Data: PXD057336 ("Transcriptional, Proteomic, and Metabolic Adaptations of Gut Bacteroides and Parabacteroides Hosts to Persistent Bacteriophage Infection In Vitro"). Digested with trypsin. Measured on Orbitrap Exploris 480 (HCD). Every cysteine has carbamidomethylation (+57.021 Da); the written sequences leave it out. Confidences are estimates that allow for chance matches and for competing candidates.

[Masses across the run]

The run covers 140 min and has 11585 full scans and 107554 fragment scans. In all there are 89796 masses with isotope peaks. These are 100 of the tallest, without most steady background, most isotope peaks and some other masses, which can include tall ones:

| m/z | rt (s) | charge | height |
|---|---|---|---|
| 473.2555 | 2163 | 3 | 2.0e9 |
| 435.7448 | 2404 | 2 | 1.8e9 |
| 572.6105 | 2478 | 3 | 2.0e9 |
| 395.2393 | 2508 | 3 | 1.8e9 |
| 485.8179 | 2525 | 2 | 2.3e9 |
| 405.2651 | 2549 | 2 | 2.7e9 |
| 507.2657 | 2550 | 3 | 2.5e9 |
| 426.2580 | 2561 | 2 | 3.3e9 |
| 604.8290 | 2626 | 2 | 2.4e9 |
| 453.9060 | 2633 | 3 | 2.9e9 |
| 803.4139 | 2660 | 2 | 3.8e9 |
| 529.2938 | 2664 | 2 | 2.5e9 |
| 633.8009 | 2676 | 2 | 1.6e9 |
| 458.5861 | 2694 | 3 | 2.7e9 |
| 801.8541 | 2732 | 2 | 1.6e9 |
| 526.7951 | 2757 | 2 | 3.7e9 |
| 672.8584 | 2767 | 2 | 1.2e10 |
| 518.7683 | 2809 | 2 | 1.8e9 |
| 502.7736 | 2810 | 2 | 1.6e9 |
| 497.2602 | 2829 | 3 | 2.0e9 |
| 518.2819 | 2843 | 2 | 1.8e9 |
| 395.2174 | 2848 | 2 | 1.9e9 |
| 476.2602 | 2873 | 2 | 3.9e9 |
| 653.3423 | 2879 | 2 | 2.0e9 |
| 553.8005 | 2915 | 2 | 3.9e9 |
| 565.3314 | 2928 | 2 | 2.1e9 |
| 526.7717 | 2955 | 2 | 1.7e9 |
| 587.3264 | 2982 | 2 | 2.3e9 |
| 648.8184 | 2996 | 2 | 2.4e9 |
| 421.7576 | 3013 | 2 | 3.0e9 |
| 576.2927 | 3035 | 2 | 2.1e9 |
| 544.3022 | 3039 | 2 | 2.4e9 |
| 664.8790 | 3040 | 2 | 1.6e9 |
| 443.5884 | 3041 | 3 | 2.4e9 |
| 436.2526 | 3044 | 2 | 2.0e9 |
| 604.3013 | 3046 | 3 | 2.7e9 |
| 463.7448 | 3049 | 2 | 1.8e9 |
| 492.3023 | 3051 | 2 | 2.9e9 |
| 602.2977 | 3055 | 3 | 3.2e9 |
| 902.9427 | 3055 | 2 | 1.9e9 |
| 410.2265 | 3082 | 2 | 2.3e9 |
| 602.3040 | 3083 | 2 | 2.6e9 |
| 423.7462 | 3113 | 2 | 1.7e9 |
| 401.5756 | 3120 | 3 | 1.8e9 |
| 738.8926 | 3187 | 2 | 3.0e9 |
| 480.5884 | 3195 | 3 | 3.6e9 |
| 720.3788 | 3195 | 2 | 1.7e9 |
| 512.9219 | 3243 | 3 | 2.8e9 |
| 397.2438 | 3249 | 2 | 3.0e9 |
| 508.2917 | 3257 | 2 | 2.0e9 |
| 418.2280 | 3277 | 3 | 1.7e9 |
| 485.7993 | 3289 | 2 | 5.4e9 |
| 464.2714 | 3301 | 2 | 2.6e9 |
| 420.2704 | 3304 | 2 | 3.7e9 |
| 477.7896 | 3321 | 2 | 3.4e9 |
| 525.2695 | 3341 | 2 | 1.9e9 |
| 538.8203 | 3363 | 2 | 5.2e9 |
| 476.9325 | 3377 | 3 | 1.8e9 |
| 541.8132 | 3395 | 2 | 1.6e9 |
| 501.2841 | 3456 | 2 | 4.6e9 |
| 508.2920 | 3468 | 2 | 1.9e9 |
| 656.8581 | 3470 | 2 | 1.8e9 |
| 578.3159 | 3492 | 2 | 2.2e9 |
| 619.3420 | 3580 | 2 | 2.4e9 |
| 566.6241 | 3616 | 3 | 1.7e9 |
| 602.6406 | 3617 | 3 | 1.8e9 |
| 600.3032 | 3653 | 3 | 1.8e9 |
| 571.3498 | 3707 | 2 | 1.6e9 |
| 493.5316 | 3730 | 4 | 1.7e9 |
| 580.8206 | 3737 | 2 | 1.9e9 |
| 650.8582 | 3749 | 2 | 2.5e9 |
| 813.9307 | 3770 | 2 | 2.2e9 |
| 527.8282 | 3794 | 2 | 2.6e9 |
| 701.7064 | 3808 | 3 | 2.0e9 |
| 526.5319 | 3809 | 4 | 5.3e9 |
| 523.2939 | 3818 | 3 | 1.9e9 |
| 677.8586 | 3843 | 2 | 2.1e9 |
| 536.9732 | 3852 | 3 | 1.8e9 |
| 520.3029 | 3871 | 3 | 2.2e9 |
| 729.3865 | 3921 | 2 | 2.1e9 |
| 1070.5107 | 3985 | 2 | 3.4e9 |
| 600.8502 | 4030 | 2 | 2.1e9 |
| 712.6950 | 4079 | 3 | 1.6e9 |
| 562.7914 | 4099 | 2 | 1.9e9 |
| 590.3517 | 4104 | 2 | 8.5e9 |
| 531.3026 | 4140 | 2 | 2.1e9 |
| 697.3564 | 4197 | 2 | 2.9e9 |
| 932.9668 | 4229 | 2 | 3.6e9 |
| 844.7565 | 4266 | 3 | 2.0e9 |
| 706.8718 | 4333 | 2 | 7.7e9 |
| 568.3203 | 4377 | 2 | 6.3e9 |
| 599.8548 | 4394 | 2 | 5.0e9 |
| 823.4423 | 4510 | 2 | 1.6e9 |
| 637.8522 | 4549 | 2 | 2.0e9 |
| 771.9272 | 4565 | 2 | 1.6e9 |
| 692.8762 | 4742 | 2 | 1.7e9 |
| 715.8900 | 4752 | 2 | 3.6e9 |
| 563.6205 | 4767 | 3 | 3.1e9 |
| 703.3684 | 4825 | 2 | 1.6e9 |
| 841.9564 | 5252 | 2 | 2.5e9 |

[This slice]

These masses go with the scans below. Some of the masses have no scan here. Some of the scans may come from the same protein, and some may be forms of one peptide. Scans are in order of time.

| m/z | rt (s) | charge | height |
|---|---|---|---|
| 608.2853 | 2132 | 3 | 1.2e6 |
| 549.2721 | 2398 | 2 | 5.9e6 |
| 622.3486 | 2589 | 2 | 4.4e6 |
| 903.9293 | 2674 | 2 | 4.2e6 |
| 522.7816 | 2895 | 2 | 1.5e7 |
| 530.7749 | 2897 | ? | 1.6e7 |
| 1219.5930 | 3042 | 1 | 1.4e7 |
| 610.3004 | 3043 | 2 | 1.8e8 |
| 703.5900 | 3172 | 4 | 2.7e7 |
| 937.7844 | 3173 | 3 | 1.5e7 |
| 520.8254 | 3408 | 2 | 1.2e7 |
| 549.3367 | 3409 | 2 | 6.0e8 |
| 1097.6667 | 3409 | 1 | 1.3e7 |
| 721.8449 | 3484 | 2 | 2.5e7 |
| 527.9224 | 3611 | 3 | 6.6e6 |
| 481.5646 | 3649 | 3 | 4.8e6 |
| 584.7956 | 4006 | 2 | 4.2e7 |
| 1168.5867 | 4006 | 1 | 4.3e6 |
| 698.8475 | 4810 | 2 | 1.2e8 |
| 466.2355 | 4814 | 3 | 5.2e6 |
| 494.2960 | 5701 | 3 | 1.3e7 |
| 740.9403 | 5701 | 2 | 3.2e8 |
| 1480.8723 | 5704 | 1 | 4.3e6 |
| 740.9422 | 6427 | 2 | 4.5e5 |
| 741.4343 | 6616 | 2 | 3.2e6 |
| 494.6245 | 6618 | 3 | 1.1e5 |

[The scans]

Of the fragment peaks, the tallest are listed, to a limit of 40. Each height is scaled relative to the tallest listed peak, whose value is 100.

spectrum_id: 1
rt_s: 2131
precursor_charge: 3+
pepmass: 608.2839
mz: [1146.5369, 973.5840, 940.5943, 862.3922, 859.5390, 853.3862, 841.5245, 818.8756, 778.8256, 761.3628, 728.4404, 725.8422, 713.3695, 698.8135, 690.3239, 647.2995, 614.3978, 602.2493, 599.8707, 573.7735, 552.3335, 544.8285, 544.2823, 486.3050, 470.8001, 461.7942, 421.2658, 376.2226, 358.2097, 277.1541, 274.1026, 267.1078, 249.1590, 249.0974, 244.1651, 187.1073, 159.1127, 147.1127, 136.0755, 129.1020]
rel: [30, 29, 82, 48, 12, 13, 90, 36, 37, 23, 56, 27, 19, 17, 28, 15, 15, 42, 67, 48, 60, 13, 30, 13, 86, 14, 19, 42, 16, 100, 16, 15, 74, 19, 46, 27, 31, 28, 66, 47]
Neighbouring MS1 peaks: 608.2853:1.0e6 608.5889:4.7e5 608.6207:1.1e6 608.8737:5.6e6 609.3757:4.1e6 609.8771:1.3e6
What it could be:
1) VSDAASQW[+15.9949]EVKDGSAEK (less likely, 35%)
Peaks accounted for:
y1-H2O	129.1020
y1	147.1127
a2	159.1127
b2	187.1073
internal SDA	274.1026
y10-H2O^2+	573.7735
y12^2+	690.3239
y13^2+	725.8422
y14^2+	761.3628
y15^2+	818.8756
y16-H2O^2+	853.3862
y16^2+	862.3922
y10-H2O	1146.5369

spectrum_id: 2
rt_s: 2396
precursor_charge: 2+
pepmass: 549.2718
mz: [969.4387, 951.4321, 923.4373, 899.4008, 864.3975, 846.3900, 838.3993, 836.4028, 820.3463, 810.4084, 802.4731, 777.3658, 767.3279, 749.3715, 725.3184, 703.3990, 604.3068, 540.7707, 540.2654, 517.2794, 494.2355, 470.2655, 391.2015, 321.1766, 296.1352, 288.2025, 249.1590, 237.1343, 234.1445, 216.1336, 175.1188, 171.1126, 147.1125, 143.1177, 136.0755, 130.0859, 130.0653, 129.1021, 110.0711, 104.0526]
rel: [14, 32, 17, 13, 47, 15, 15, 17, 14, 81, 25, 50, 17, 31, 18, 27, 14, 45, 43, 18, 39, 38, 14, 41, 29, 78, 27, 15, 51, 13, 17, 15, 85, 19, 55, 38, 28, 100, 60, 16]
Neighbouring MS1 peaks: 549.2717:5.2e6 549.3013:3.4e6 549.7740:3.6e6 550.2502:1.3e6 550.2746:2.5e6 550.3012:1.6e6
What it could be:
1) RSYSPWSSK (almost certain, 99%)
Peaks accounted for:
y1-H2O	129.1021
y1-NH3	130.0859
imm Y	136.0755
y1	147.1125
y2-H2O	216.1336
y2	234.1445
y3	321.1766
b4	494.2355
precursor-H2O^2+	540.2654
precursor-H2O^2+ iso1	540.7707
y5	604.3068
a6	749.3715
b6	777.3658
a7	836.4028
b7-H2O	846.3900
b7	864.3975
a8	923.4373
b8	951.4321
Probably mixed in: SAHVSDAGIIK/2 at m/z 549.30, with b3 296.1352, y7 703.3990, b8 725.3184, b9 838.3993

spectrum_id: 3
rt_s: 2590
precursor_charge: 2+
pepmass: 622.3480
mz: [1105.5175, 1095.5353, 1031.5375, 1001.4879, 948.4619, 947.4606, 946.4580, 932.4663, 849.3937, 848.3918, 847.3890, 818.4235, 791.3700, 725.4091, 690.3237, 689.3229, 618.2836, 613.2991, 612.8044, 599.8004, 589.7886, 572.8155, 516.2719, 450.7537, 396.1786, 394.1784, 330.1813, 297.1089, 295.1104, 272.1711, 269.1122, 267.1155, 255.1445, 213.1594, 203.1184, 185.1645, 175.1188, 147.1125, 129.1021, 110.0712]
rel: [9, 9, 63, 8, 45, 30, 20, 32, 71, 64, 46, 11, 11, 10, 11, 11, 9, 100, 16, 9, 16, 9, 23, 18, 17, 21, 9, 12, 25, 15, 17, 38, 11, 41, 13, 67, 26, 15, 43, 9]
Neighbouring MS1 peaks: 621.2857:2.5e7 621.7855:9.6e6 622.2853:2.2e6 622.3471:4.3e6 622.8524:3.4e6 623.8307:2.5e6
What it could be:
1) VIVNDDLEKAK (almost certain, 99%)
Peaks accounted for:
y1-H2O	129.1021
y1	147.1125
a2	185.1645
b2	213.1594
y9^2+	516.2719
y10^2+	572.8155
y7	818.4235
y8	932.4663
y9	1031.5375
Probably mixed in: M[+15.9949]FVGTAAQEDR/2 at m/z 620.78, with y1 175.1188, b2 295.1104, b3 394.1784, y5 618.2836, y6 689.3229, y8 847.3890, y9 946.4580

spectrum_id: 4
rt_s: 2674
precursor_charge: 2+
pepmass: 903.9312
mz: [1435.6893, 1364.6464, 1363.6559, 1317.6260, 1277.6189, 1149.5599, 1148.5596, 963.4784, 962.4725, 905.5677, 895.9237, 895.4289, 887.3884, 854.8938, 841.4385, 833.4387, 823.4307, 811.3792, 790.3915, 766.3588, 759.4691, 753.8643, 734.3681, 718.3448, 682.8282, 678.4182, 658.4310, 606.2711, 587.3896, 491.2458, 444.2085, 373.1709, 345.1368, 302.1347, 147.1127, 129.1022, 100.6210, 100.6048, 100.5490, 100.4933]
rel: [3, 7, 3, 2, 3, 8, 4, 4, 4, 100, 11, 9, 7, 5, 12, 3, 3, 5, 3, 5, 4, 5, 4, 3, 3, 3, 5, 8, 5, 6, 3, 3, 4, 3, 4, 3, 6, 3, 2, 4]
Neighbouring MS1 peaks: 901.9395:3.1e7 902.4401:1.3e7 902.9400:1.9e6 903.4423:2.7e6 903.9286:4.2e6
What it could be:
1) VSDAASQWEVKDGSAEK (almost certain, 99%)
Peaks accounted for:
y1-H2O	129.1022
y1	147.1127
b3	302.1347
b4	373.1709
b5	444.2085
y5	491.2458
y6	606.2711
y7	734.3681
b15^2+	766.3588
y8	833.4387
y9	962.4725
y9 iso1	963.4784
y10	1148.5596
y12	1363.6559

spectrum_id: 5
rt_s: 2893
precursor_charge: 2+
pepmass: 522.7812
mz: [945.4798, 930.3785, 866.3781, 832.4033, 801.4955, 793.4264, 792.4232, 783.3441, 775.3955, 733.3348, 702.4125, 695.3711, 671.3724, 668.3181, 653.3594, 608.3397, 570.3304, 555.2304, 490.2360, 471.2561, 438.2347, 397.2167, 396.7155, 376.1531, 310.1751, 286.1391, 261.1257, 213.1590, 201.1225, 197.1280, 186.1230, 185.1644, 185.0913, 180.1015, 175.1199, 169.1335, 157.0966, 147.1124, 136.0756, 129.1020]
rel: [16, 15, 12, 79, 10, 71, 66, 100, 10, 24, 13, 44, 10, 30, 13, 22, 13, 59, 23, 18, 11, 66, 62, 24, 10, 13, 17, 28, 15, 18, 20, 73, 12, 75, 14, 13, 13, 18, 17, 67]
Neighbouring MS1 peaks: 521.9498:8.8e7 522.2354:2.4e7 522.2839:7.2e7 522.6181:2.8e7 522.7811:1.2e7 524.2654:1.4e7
Against scan 3, this peptide measures about 199.13 Da lighter. The peaks in common include that scan's b2 and y1. Moved by the same mass: scan 3's y8 to 733.3348 (y6 here), y9 to 832.4033 (y7 here).
What it could be:
1) VIVNDDLEK (almost certain, 99%)
Peaks accounted for:
y1-H2O	129.1020
y1	147.1124
a2	185.1644
b2	213.1590
y6	733.3348
y7	832.4033
y8	945.4798
Probably mixed in: GKEGVVTTPSGLQYK/3 at m/z 521.95, with b2 186.1230, y2 310.1751, y3 438.2347, b5 471.2561, y5 608.3397, b7 671.3724, y6 695.3711, y7 792.4232

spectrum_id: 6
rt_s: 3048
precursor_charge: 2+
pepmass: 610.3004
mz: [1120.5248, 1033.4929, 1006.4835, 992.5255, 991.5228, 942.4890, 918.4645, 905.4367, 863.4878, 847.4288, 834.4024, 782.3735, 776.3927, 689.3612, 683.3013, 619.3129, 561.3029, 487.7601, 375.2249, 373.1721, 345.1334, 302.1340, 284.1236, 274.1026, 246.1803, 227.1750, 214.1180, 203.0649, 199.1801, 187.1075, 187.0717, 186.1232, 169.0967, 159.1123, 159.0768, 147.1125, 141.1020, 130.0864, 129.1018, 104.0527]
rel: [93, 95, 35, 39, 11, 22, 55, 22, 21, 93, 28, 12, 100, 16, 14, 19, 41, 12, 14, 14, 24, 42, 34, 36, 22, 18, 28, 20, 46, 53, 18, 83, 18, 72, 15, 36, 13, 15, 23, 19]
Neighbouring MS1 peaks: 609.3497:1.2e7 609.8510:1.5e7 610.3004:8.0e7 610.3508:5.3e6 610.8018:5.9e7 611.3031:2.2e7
Relative to scan 4, the neutral mass is about 587.26 Da lighter. The peaks in common include that scan's b3, b4 and y1. Shifted by that mass: that scan's y8 to 246.1803 (y2 here), y10 to 561.3029 (y4 here), y12 to 776.3927 (y6 here).
What it could be:
1) VSDAASQWEVK (almost certain, 99%)
Peaks accounted for:
y1-H2O	129.1018
y1-NH3	130.0864
y1	147.1125
internal AS	159.0768
a2	159.1123
b2-H2O	169.0967
internal DA	187.0717
b2	187.1075
internal SD	203.0649
y2	246.1803
internal SDA	274.1026
b3-H2O	284.1236
b3	302.1340
b4	373.1721
y3	375.2249
y4	561.3029
y5	689.3612
y6	776.3927
y7	847.4288
y8	918.4645
y9	1033.4929
y10	1120.5248
Probably mixed in: NVTAGASPM[+15.9949]DIK/2 at m/z 610.30, with b2 214.1180, y5 619.3129, y8 834.4024, y9 905.4367, y10 1006.4835

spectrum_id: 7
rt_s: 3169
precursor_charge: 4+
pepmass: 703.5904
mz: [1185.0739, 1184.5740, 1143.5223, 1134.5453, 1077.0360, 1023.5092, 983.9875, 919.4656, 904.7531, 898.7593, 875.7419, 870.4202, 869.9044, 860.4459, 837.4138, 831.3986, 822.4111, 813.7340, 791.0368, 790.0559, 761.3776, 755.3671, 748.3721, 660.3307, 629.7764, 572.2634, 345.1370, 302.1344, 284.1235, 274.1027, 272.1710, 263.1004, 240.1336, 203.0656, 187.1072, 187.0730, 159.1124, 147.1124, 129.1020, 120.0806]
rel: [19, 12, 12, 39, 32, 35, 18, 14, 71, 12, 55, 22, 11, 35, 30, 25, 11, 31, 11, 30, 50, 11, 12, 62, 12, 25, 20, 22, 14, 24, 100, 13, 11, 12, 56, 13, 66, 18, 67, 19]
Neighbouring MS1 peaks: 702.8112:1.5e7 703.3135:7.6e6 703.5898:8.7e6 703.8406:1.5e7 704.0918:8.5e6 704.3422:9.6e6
Compared with scan 6, this peptide measures about 1591.75 Da heavier. The peaks in common include scan 6's b2, b3 and y1.
What it could be:
1) VSDAASQWEVKDGSAEKYVTPSTNNK (almost certain, 99%)
Peaks accounted for:
y1-H2O	129.1020
y1	147.1124
a2	159.1124
internal DA	187.0730
b2	187.1072
internal SD	203.0656
internal SDA	274.1027
b3-H2O	284.1235
b3	302.1344
internal SDAA	345.1370
y6	660.3307
y14^2+	748.3721
y7	761.3776
y21^3+	790.0559
y22^3+	813.7340
y23^3+	837.4138
y8	860.4459
y17^2+	919.4656
y18^2+	983.9875
y9	1023.5092
y19^2+	1077.0360
y21^2+	1184.5740
y21^2+ iso1	1185.0739

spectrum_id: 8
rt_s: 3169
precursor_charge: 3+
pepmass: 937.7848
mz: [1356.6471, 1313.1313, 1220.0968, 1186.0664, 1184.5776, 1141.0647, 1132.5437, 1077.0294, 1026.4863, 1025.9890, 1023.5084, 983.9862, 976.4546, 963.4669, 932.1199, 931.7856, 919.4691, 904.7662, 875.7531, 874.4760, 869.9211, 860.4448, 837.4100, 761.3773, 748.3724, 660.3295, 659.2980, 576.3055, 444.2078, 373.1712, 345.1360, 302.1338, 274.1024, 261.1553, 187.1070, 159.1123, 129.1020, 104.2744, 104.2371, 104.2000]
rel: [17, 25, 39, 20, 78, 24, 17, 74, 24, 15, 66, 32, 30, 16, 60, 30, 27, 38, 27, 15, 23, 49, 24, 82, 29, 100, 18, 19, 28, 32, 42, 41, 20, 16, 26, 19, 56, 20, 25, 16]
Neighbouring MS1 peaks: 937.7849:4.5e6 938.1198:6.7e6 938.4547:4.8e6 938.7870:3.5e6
Same neutral mass as scan 7, in a different charge state and at about the same time. Recurring here: scan 7's y8, y9, y14^2+, y17^2+, y18^2+, y19^2+, y21^2+ and y23^3+.
What it could be:
1) VSDAASQWEVKDGSAEKYVTPSTNNK (almost certain, 99%)
Peaks accounted for:
y1-H2O	129.1020
a2	159.1123
b2	187.1070
y2	261.1553
internal SDA	274.1024
b3	302.1338
b4	373.1712
b5	444.2078
y10^2+	576.3055
b7	659.2980
y6	660.3295
y14^2+	748.3724
y7	761.3773
y23^3+	837.4100
y8	860.4448
y24^3+	875.7531
y25^3+	904.7662
y17^2+	919.4691
precursor-H2O^3+	931.7856
precursor-H2O^3+ iso1	932.1199
b18^2+	976.4546
y18^2+	983.9862
y9	1023.5084
b19^2+	1025.9890
b19^2+ iso1	1026.4863
y19^2+	1077.0294
y20-NH3^2+	1132.5437
y20^2+	1141.0647
y21^2+	1184.5776
y22^2+	1220.0968
y24^2+	1313.1313
y25^2+	1356.6471

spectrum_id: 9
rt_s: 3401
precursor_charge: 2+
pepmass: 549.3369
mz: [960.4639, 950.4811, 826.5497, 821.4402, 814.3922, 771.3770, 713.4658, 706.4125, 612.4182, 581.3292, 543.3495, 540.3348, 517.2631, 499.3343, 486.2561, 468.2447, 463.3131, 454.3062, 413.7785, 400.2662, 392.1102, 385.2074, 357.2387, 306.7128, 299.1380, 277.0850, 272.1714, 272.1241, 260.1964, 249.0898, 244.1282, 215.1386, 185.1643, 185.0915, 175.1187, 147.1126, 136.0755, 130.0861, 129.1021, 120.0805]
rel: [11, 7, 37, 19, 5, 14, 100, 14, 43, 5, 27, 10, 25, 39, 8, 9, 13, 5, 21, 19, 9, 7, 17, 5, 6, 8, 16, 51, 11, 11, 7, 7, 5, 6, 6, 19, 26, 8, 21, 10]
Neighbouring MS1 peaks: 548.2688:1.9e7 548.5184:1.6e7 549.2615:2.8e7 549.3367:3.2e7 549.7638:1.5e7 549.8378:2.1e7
What it could be:
1) GDVLTLVKPR (almost certain, 99%)
Peaks accounted for:
y1	175.1187
internal LT	215.1386
a3	244.1282
b3	272.1241
y2	272.1714
y5^2+	306.7128
y6^2+	357.2387
b4	385.2074
y3	400.2662
y7^2+	413.7785
y8-H2O^2+	454.3062
y8^2+	463.3131
b5-H2O	468.2447
b5	486.2561
y4	499.3343
precursor-H2O^2+	540.3348
b6-H2O	581.3292
y5	612.4182
y6	713.4658
y7	826.5497
Probably mixed in: M[+15.9949]EDYPSVLK/2 at m/z 549.26, with y1 147.1126, y2 260.1964, b2 277.0850, b3 392.1102, y5 543.3495, y6 706.4125, y7 821.4402, y8 950.4811

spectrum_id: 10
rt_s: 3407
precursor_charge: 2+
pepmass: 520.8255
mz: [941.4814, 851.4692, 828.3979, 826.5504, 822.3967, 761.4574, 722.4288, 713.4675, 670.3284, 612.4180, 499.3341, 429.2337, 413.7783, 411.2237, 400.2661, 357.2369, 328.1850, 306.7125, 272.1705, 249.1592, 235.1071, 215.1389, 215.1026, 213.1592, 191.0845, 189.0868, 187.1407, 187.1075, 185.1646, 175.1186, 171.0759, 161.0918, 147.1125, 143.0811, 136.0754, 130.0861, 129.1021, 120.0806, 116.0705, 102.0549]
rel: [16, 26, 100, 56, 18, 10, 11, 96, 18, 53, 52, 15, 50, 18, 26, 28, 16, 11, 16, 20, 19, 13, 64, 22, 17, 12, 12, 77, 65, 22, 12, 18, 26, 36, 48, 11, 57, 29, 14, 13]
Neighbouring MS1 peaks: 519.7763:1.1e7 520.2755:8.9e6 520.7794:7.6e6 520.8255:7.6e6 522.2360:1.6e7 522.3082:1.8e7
Compared with scan 9, this peptide measures about 57.02 Da lighter. The two peak together, so the shorter may have broken off the longer in the ion source. Shared peaks include scan 9's y3, y4, y5, y5^2+, y6, y6^2+, y7 and y7^2+. Shifted by that mass: scan 9's b3 to 215.1026 (b2 here), b4 to 328.1850 (b3 here), b5 to 429.2337 (b4 here).
What it could be:
1) DVLTLVKPR (almost certain, 99%)
Peaks accounted for:
y1	175.1186
internal VL-CO	185.1646
a2	187.1075
internal VL	213.1592
b2	215.1026
internal LT	215.1389
y2	272.1705
y5^2+	306.7125
b3	328.1850
y6^2+	357.2369
y3	400.2661
b4-H2O	411.2237
y7^2+	413.7783
b4	429.2337
y4	499.3341
y5	612.4180
y6	713.4675
y7	826.5504

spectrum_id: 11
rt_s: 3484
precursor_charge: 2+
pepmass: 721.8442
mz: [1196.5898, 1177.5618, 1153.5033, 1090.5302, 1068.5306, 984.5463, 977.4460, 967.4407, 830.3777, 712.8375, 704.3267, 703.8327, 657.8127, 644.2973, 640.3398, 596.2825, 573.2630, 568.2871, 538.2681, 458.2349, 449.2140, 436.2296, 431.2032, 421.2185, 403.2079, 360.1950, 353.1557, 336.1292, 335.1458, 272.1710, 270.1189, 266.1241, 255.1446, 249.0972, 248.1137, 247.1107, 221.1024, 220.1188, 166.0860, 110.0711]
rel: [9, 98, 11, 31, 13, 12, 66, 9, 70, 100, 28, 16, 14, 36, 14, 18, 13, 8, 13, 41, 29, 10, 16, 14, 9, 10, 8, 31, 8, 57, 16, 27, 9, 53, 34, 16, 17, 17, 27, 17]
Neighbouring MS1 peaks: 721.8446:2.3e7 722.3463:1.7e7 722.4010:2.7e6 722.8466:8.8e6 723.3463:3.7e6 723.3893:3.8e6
What it could be:
1) QHSLFWADGEPR (almost certain, 99%)
Peaks accounted for:
imm H	110.0711
b2-H2O	248.1137
b2-NH3	249.0972
y2-NH3	255.1446
b2	266.1241
y2	272.1710
b3-H2O	335.1458
b3-NH3	336.1292
b3	353.1557
b4-NH3	449.2140
y4	458.2349
y5	573.2630
b5-NH3	596.2825
y6	644.2973
y11^2+	657.8127
precursor-H2O^2+	712.8375
y7	830.3777
b8-H2O	967.4407
y8	977.4460
y9	1090.5302
b10-H2O	1153.5033
y10	1177.5618

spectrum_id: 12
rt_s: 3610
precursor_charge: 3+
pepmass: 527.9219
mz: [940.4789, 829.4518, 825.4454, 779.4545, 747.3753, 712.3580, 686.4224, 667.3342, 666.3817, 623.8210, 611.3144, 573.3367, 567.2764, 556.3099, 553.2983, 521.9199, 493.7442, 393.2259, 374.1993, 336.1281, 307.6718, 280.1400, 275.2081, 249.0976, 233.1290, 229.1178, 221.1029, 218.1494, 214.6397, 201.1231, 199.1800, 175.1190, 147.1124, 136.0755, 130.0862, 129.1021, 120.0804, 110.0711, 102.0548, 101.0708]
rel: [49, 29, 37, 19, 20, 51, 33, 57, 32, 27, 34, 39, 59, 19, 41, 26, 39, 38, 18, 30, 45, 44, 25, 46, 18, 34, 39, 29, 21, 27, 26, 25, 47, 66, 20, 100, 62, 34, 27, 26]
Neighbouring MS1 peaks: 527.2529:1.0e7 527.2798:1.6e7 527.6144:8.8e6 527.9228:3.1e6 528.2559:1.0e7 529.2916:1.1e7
What it could be:
1) [-17.0265]-QHSLFWADGEPRR (almost certain, 99%)
Peaks accounted for:
imm Q	101.0708
imm E	102.0548
imm H	110.0711
imm F	120.0804
y1	175.1190
y3^2+	214.6397
a2	221.1029
b2	249.0976
y5^2+	307.6718
b3	336.1281
y8^2+	493.7442
precursor-H2O^3+	521.9199
y9^2+	567.2764
y10^2+	623.8210
y11^2+	667.3342
Probably mixed in: AAHLPEQM[+15.9949]IQNIAK/3 at m/z 527.28, with y1 147.1124, y2 218.1494, b3 280.1400, b4 393.2259, y5 573.3367, y6 686.4224, b7 747.3753

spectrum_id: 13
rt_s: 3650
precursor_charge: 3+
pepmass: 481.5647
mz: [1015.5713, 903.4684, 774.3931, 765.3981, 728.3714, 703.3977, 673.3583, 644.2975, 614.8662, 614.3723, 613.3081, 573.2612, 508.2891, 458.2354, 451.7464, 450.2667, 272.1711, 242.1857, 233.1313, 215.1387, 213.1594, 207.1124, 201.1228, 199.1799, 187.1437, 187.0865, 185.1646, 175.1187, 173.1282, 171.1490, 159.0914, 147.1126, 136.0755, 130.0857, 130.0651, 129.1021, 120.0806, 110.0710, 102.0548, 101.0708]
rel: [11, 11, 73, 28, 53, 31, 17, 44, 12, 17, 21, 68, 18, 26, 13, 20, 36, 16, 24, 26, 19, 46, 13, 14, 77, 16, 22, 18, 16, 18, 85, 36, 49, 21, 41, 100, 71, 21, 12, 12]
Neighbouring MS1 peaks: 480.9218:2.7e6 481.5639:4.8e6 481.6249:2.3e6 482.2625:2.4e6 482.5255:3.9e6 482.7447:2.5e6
The same neutral mass as scan 11, at another charge, but 3 min later. Recurring here: scan 11's y2, y4, y5 and y6.
What it could be:
1) QHSLFWADGEPR (almost certain, 99%)
Peaks accounted for:
a1	101.0708
imm E	102.0548
imm H	110.0710
imm F	120.0806
imm W	159.0914
y1	175.1187
y2	272.1711
y4	458.2354
y5	573.2612
b5	613.3081
y6	644.2975

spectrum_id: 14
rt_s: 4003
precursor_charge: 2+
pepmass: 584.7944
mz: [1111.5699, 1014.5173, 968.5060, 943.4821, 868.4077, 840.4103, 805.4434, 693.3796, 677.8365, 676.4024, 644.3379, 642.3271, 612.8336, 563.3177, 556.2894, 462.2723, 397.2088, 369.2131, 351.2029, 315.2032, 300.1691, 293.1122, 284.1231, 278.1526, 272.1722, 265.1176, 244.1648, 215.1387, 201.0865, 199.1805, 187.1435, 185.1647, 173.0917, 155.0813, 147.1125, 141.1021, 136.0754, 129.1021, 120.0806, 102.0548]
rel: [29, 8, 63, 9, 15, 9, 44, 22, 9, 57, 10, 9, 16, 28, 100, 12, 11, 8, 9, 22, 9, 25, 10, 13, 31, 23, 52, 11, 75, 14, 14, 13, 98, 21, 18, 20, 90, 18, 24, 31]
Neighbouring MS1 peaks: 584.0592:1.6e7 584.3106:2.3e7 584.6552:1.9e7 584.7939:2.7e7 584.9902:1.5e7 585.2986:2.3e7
What it could be:
1) AEYELTFAPK (almost certain, 99%)
Peaks accounted for:
imm E	102.0548
imm F	120.0806
y1-H2O	129.1021
imm Y	136.0754
y1	147.1125
a2	173.0917
internal LT-CO	187.1435
b2	201.0865
internal LT	215.1387
y2	244.1648
internal EY-CO	265.1176
internal EY	293.1122
y3	315.2032
y4	462.2723
y5	563.3177
y6	676.4024
y7	805.4434
y8	968.5060

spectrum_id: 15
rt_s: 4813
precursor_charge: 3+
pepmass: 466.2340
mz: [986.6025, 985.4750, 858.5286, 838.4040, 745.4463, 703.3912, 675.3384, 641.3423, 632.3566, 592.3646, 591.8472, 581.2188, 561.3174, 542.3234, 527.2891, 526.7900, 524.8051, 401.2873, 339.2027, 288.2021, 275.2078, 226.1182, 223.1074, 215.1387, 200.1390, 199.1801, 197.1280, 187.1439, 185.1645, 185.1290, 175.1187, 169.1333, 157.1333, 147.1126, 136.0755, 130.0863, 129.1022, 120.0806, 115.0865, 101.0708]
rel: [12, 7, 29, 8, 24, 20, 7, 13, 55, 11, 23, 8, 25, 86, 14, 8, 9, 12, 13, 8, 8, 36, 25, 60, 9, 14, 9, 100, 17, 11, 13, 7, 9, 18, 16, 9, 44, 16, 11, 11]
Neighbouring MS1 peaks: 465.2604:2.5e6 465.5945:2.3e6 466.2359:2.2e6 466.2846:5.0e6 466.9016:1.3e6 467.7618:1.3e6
What it could be:
1) SYGSADLAACLLR (almost certain, 99%)
Peaks accounted for:
imm Y	136.0755
y1	175.1187
a2	223.1074
y2	288.2021
y3	401.2873
y4	561.3174
b6	581.2188
y5	632.3566
y6	703.3912

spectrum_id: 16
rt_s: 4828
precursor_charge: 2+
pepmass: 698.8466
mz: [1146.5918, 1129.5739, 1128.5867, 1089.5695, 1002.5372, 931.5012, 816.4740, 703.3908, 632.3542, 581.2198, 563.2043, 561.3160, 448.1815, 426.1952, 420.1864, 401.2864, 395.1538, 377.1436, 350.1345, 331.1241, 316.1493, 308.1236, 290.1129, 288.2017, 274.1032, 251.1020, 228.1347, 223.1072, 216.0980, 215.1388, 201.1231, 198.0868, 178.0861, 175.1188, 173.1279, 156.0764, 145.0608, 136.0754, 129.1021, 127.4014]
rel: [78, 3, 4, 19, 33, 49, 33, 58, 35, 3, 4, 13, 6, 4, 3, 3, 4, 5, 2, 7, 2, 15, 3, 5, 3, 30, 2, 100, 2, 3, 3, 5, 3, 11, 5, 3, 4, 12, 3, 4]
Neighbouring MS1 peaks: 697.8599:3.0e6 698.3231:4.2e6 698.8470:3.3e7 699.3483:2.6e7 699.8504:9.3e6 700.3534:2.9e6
Same neutral mass as scan 15, at another charge and at about the same time. Shared peaks include that scan's b6, y1, y2, y3, y4, y5 and y6.
What it could be:
1) SYGSADLAACLLR (almost certain, 99%)
Peaks accounted for:
imm Y	136.0754
internal GS	145.0608
y1	175.1188
internal GSA-H2O	198.0868
internal GSA	216.0980
a2	223.1072
b2	251.1020
internal SAD	274.1032
y2	288.2017
b3-H2O	290.1129
b3	308.1236
internal GSAD	331.1241
b4-H2O	377.1436
b4	395.1538
y3	401.2864
b5-H2O	448.1815
y4	561.3160
b6-H2O	563.2043
b6	581.2198
y5	632.3542
y6	703.3908
y7	816.4740
y8	931.5012
y9	1002.5372
y10	1089.5695
y11-H2O	1128.5867
y11-NH3	1129.5739
y11	1146.5918

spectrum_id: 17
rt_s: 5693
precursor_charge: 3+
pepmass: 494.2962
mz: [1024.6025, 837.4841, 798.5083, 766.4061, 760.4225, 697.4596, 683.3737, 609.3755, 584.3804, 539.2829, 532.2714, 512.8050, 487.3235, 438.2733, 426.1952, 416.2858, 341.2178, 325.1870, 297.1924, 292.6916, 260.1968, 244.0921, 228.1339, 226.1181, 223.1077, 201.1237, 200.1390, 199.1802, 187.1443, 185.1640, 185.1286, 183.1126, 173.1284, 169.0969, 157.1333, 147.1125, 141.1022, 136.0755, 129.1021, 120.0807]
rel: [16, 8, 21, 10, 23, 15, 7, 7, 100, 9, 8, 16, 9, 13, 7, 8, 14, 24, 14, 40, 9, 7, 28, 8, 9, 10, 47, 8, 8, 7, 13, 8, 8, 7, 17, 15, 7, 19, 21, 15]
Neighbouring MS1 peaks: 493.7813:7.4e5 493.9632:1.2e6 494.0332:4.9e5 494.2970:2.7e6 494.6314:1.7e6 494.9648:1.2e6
What it could be:
1) NLIDQVTIPAGVLK (almost certain, 99%)
Peaks accounted for:
y1-H2O	129.1021
internal PA-CO	141.1022
y1	147.1125
internal PA	169.0969
internal VT-CO	173.1284
internal VT-H2O	183.1126
a2	200.1390
internal VT	201.1237
internal PAG	226.1181
b2	228.1339
internal DQ	244.0921
y2	260.1968
y6^2+	292.6916
internal PAGV	325.1870
b3	341.2178
y4	416.2858
internal PAGVL	438.2733
y5	487.3235
y6	584.3804
b6	683.3737
y7	697.4596
b7-H2O	766.4061
y8	798.5083

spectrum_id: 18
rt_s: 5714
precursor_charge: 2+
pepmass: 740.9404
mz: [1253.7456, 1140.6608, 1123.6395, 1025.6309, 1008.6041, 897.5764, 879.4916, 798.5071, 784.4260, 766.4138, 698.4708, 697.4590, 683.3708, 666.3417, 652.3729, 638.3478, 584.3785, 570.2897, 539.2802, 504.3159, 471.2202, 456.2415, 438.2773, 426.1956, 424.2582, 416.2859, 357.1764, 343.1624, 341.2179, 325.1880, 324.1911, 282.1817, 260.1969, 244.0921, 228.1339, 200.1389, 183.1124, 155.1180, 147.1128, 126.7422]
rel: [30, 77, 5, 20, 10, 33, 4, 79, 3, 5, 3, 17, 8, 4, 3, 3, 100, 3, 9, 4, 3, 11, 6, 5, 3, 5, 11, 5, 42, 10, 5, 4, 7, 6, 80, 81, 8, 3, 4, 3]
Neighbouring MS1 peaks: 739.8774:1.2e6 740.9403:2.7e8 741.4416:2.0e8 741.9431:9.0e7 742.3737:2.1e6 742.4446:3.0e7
The same neutral mass as scan 17, in a different charge state and at about the same time. Shared peaks include scan 17's b3, b6, y1, y2, y4, y6, y7 and y8.
What it could be:
1) NLIDQVTIPAGVLK (almost certain, 99%)
Peaks accounted for:
y1	147.1128
a2	200.1389
b2	228.1339
internal DQ	244.0921
y2	260.1969
internal IPA	282.1817
b3-NH3	324.1911
internal PAGV	325.1880
b3	341.2179
internal DQV	343.1624
internal IDQ	357.1764
y4	416.2859
b4	456.2415
y10-H2O^2+	504.3159
y6	584.3785
b6-NH3	666.3417
b6	683.3708
y7	697.4590
b7-H2O	766.4138
b7	784.4260
y8	798.5071
b8-H2O	879.4916
y9	897.5764
y10-NH3	1008.6041
y10	1025.6309
y11-NH3	1123.6395
y11	1140.6608
y12	1253.7456

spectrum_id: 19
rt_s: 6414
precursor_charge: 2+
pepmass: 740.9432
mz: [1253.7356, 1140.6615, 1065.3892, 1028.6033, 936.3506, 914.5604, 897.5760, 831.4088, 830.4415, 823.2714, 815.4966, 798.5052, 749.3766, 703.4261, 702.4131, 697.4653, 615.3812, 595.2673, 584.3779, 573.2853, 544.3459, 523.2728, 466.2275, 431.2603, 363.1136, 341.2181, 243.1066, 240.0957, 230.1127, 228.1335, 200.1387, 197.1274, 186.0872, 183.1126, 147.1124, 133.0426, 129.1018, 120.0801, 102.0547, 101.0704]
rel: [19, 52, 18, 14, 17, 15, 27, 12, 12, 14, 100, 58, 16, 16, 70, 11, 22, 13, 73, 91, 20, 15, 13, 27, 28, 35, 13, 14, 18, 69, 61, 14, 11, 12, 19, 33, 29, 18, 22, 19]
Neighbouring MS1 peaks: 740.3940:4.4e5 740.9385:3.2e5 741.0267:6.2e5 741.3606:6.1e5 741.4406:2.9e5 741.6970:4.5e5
The same neutral mass as scan 17, at another charge, but 12 min later. Shared peaks include that scan's b2, b3, y1, y6, y7 and y8.
What it could be:
1) NLIDQVTIPAGVLK (almost certain, 99%)
Peaks accounted for:
imm Q	101.0704
y1-H2O	129.1018
y1	147.1124
a2	200.1387
b2	228.1335
b3	341.2181
y6	584.3779
y7	697.4653
y8	798.5052
y9	897.5760
y11	1140.6615
y12	1253.7356
Probably mixed in: MACPDM[+15.9949]TLEQNVLSALGQVK/3 at m/z 741.03, with b3 363.1136, y4 431.2603, y5 544.3459, y6 615.3812, y7 702.4131, y8 815.4966, y9 914.5604, y10 1028.6033

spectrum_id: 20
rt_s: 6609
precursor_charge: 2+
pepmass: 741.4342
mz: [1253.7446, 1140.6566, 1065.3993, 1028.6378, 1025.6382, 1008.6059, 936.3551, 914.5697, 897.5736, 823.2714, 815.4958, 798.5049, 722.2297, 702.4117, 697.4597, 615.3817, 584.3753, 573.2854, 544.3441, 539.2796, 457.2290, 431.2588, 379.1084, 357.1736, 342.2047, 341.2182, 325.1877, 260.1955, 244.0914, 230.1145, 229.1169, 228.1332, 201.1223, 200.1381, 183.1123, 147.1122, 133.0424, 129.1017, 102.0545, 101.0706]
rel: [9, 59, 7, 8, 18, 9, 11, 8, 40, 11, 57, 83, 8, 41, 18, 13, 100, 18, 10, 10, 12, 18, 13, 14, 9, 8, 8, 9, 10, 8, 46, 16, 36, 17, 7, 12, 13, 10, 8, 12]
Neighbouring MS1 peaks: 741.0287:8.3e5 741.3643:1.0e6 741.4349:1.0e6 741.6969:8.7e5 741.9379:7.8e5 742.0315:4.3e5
Relative to scan 19, the neutral mass is about 0.98 Da heavier. The peaks in common include scan 19's y1, y6, y7, y8, y9, y11 and y12. Moved by the same mass: that scan's b2 to 229.1169, b3 to 342.2047.
What it could be:
1) N[+0.9840]LIDQVTIPAGVLK (highly likely, 95%)
Peaks accounted for:
imm Q	101.0706
y1-H2O	129.1017
y1	147.1122
internal QV-CO	200.1381
a2	201.1223
internal QV	228.1332
b2	229.1169
internal DQ	244.0914
y2	260.1955
internal PAGV	325.1877
internal AGVL	341.2182
b3	342.2047
internal IDQ	357.1736
b4	457.2290
y6	584.3753
y7	697.4597
y8	798.5049
y9	897.5736
y10-NH3	1008.6059
y10	1025.6382
y11	1140.6566
y12	1253.7446

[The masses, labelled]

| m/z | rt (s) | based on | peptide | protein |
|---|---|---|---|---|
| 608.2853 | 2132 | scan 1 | VSDAASQW[+15.9949]EVKDGSAEK (only a guess) | Lamin tail domain-containing protein (A0A415A8L3), if the peptide is right |
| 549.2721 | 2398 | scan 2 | RSYSPWSSK | Lamin tail domain-containing protein (A0A415A8L3) |
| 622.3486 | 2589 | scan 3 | VIVNDDLEKAK | gmk |
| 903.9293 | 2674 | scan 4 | VSDAASQWEVKDGSAEK | Lamin tail domain-containing protein (A0A415A8L3) |
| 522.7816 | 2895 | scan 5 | VIVNDDLEK | gmk |
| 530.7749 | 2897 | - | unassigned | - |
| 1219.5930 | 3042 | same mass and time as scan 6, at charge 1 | VSDAASQWEVK | Lamin tail domain-containing protein (A0A415A8L3) |
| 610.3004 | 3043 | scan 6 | VSDAASQWEVK | Lamin tail domain-containing protein (A0A415A8L3) |
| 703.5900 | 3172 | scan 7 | VSDAASQWEVKDGSAEKYVTPSTNNK | Lamin tail domain-containing protein (A0A415A8L3) |
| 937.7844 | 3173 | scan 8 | VSDAASQWEVKDGSAEKYVTPSTNNK | Lamin tail domain-containing protein (A0A415A8L3) |
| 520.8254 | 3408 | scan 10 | DVLTLVKPR | Lamin tail domain-containing protein (A0A415A8L3) |
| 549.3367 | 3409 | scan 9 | GDVLTLVKPR | Lamin tail domain-containing protein (A0A415A8L3) |
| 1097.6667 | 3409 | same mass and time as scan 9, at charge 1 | GDVLTLVKPR | Lamin tail domain-containing protein (A0A415A8L3) |
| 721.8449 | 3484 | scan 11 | QHSLFWADGEPR | Lamin tail domain-containing protein (A0A415A8L3) |
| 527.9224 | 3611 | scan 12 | [-17.0265]-QHSLFWADGEPRR | Lamin tail domain-containing protein (A0A415A8L3) |
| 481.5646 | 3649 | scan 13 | QHSLFWADGEPR | Lamin tail domain-containing protein (A0A415A8L3) |
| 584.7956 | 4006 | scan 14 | AEYELTFAPK | gmk |
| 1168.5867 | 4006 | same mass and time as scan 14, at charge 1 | AEYELTFAPK | gmk |
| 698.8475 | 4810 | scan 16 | SYGSADLAACLLR | Lamin tail domain-containing protein (A0A415A8L3) |
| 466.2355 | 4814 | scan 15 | SYGSADLAACLLR | Lamin tail domain-containing protein (A0A415A8L3) |
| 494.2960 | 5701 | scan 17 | NLIDQVTIPAGVLK | Lamin tail domain-containing protein (A0A415A8L3) |
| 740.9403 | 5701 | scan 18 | NLIDQVTIPAGVLK | Lamin tail domain-containing protein (A0A415A8L3) |
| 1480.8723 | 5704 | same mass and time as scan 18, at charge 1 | NLIDQVTIPAGVLK | Lamin tail domain-containing protein (A0A415A8L3) |
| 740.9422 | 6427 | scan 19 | NLIDQVTIPAGVLK | Lamin tail domain-containing protein (A0A415A8L3) |
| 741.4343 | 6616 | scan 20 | N[+0.9840]LIDQVTIPAGVLK | Lamin tail domain-containing protein (A0A415A8L3) |
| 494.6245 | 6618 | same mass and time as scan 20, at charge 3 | N[+0.9840]LIDQVTIPAGVLK | Lamin tail domain-containing protein (A0A415A8L3) |

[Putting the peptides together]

- Scans 2, 4, 6, 7, 8, 9, 10, 11, 12, 13, 15, 16, 17, 18, 19 and 20: 10 peptides of Lamin tail domain-containing protein (DWX27_04505, A0A415A8L3, Bacteroides intestinalis). These scans cover residues 61-73, 89-111, 136-149, 157-182 and 291-299 of its 310 residues. Scan 1 may belong here too.
- Scans 3, 5 and 14: 3 peptides of Guanylate kinase (gmk, A0A3E4KQE9, Bacteroides intestinalis). These scans cover residues 151-160 and 164-174 of its 187 residues.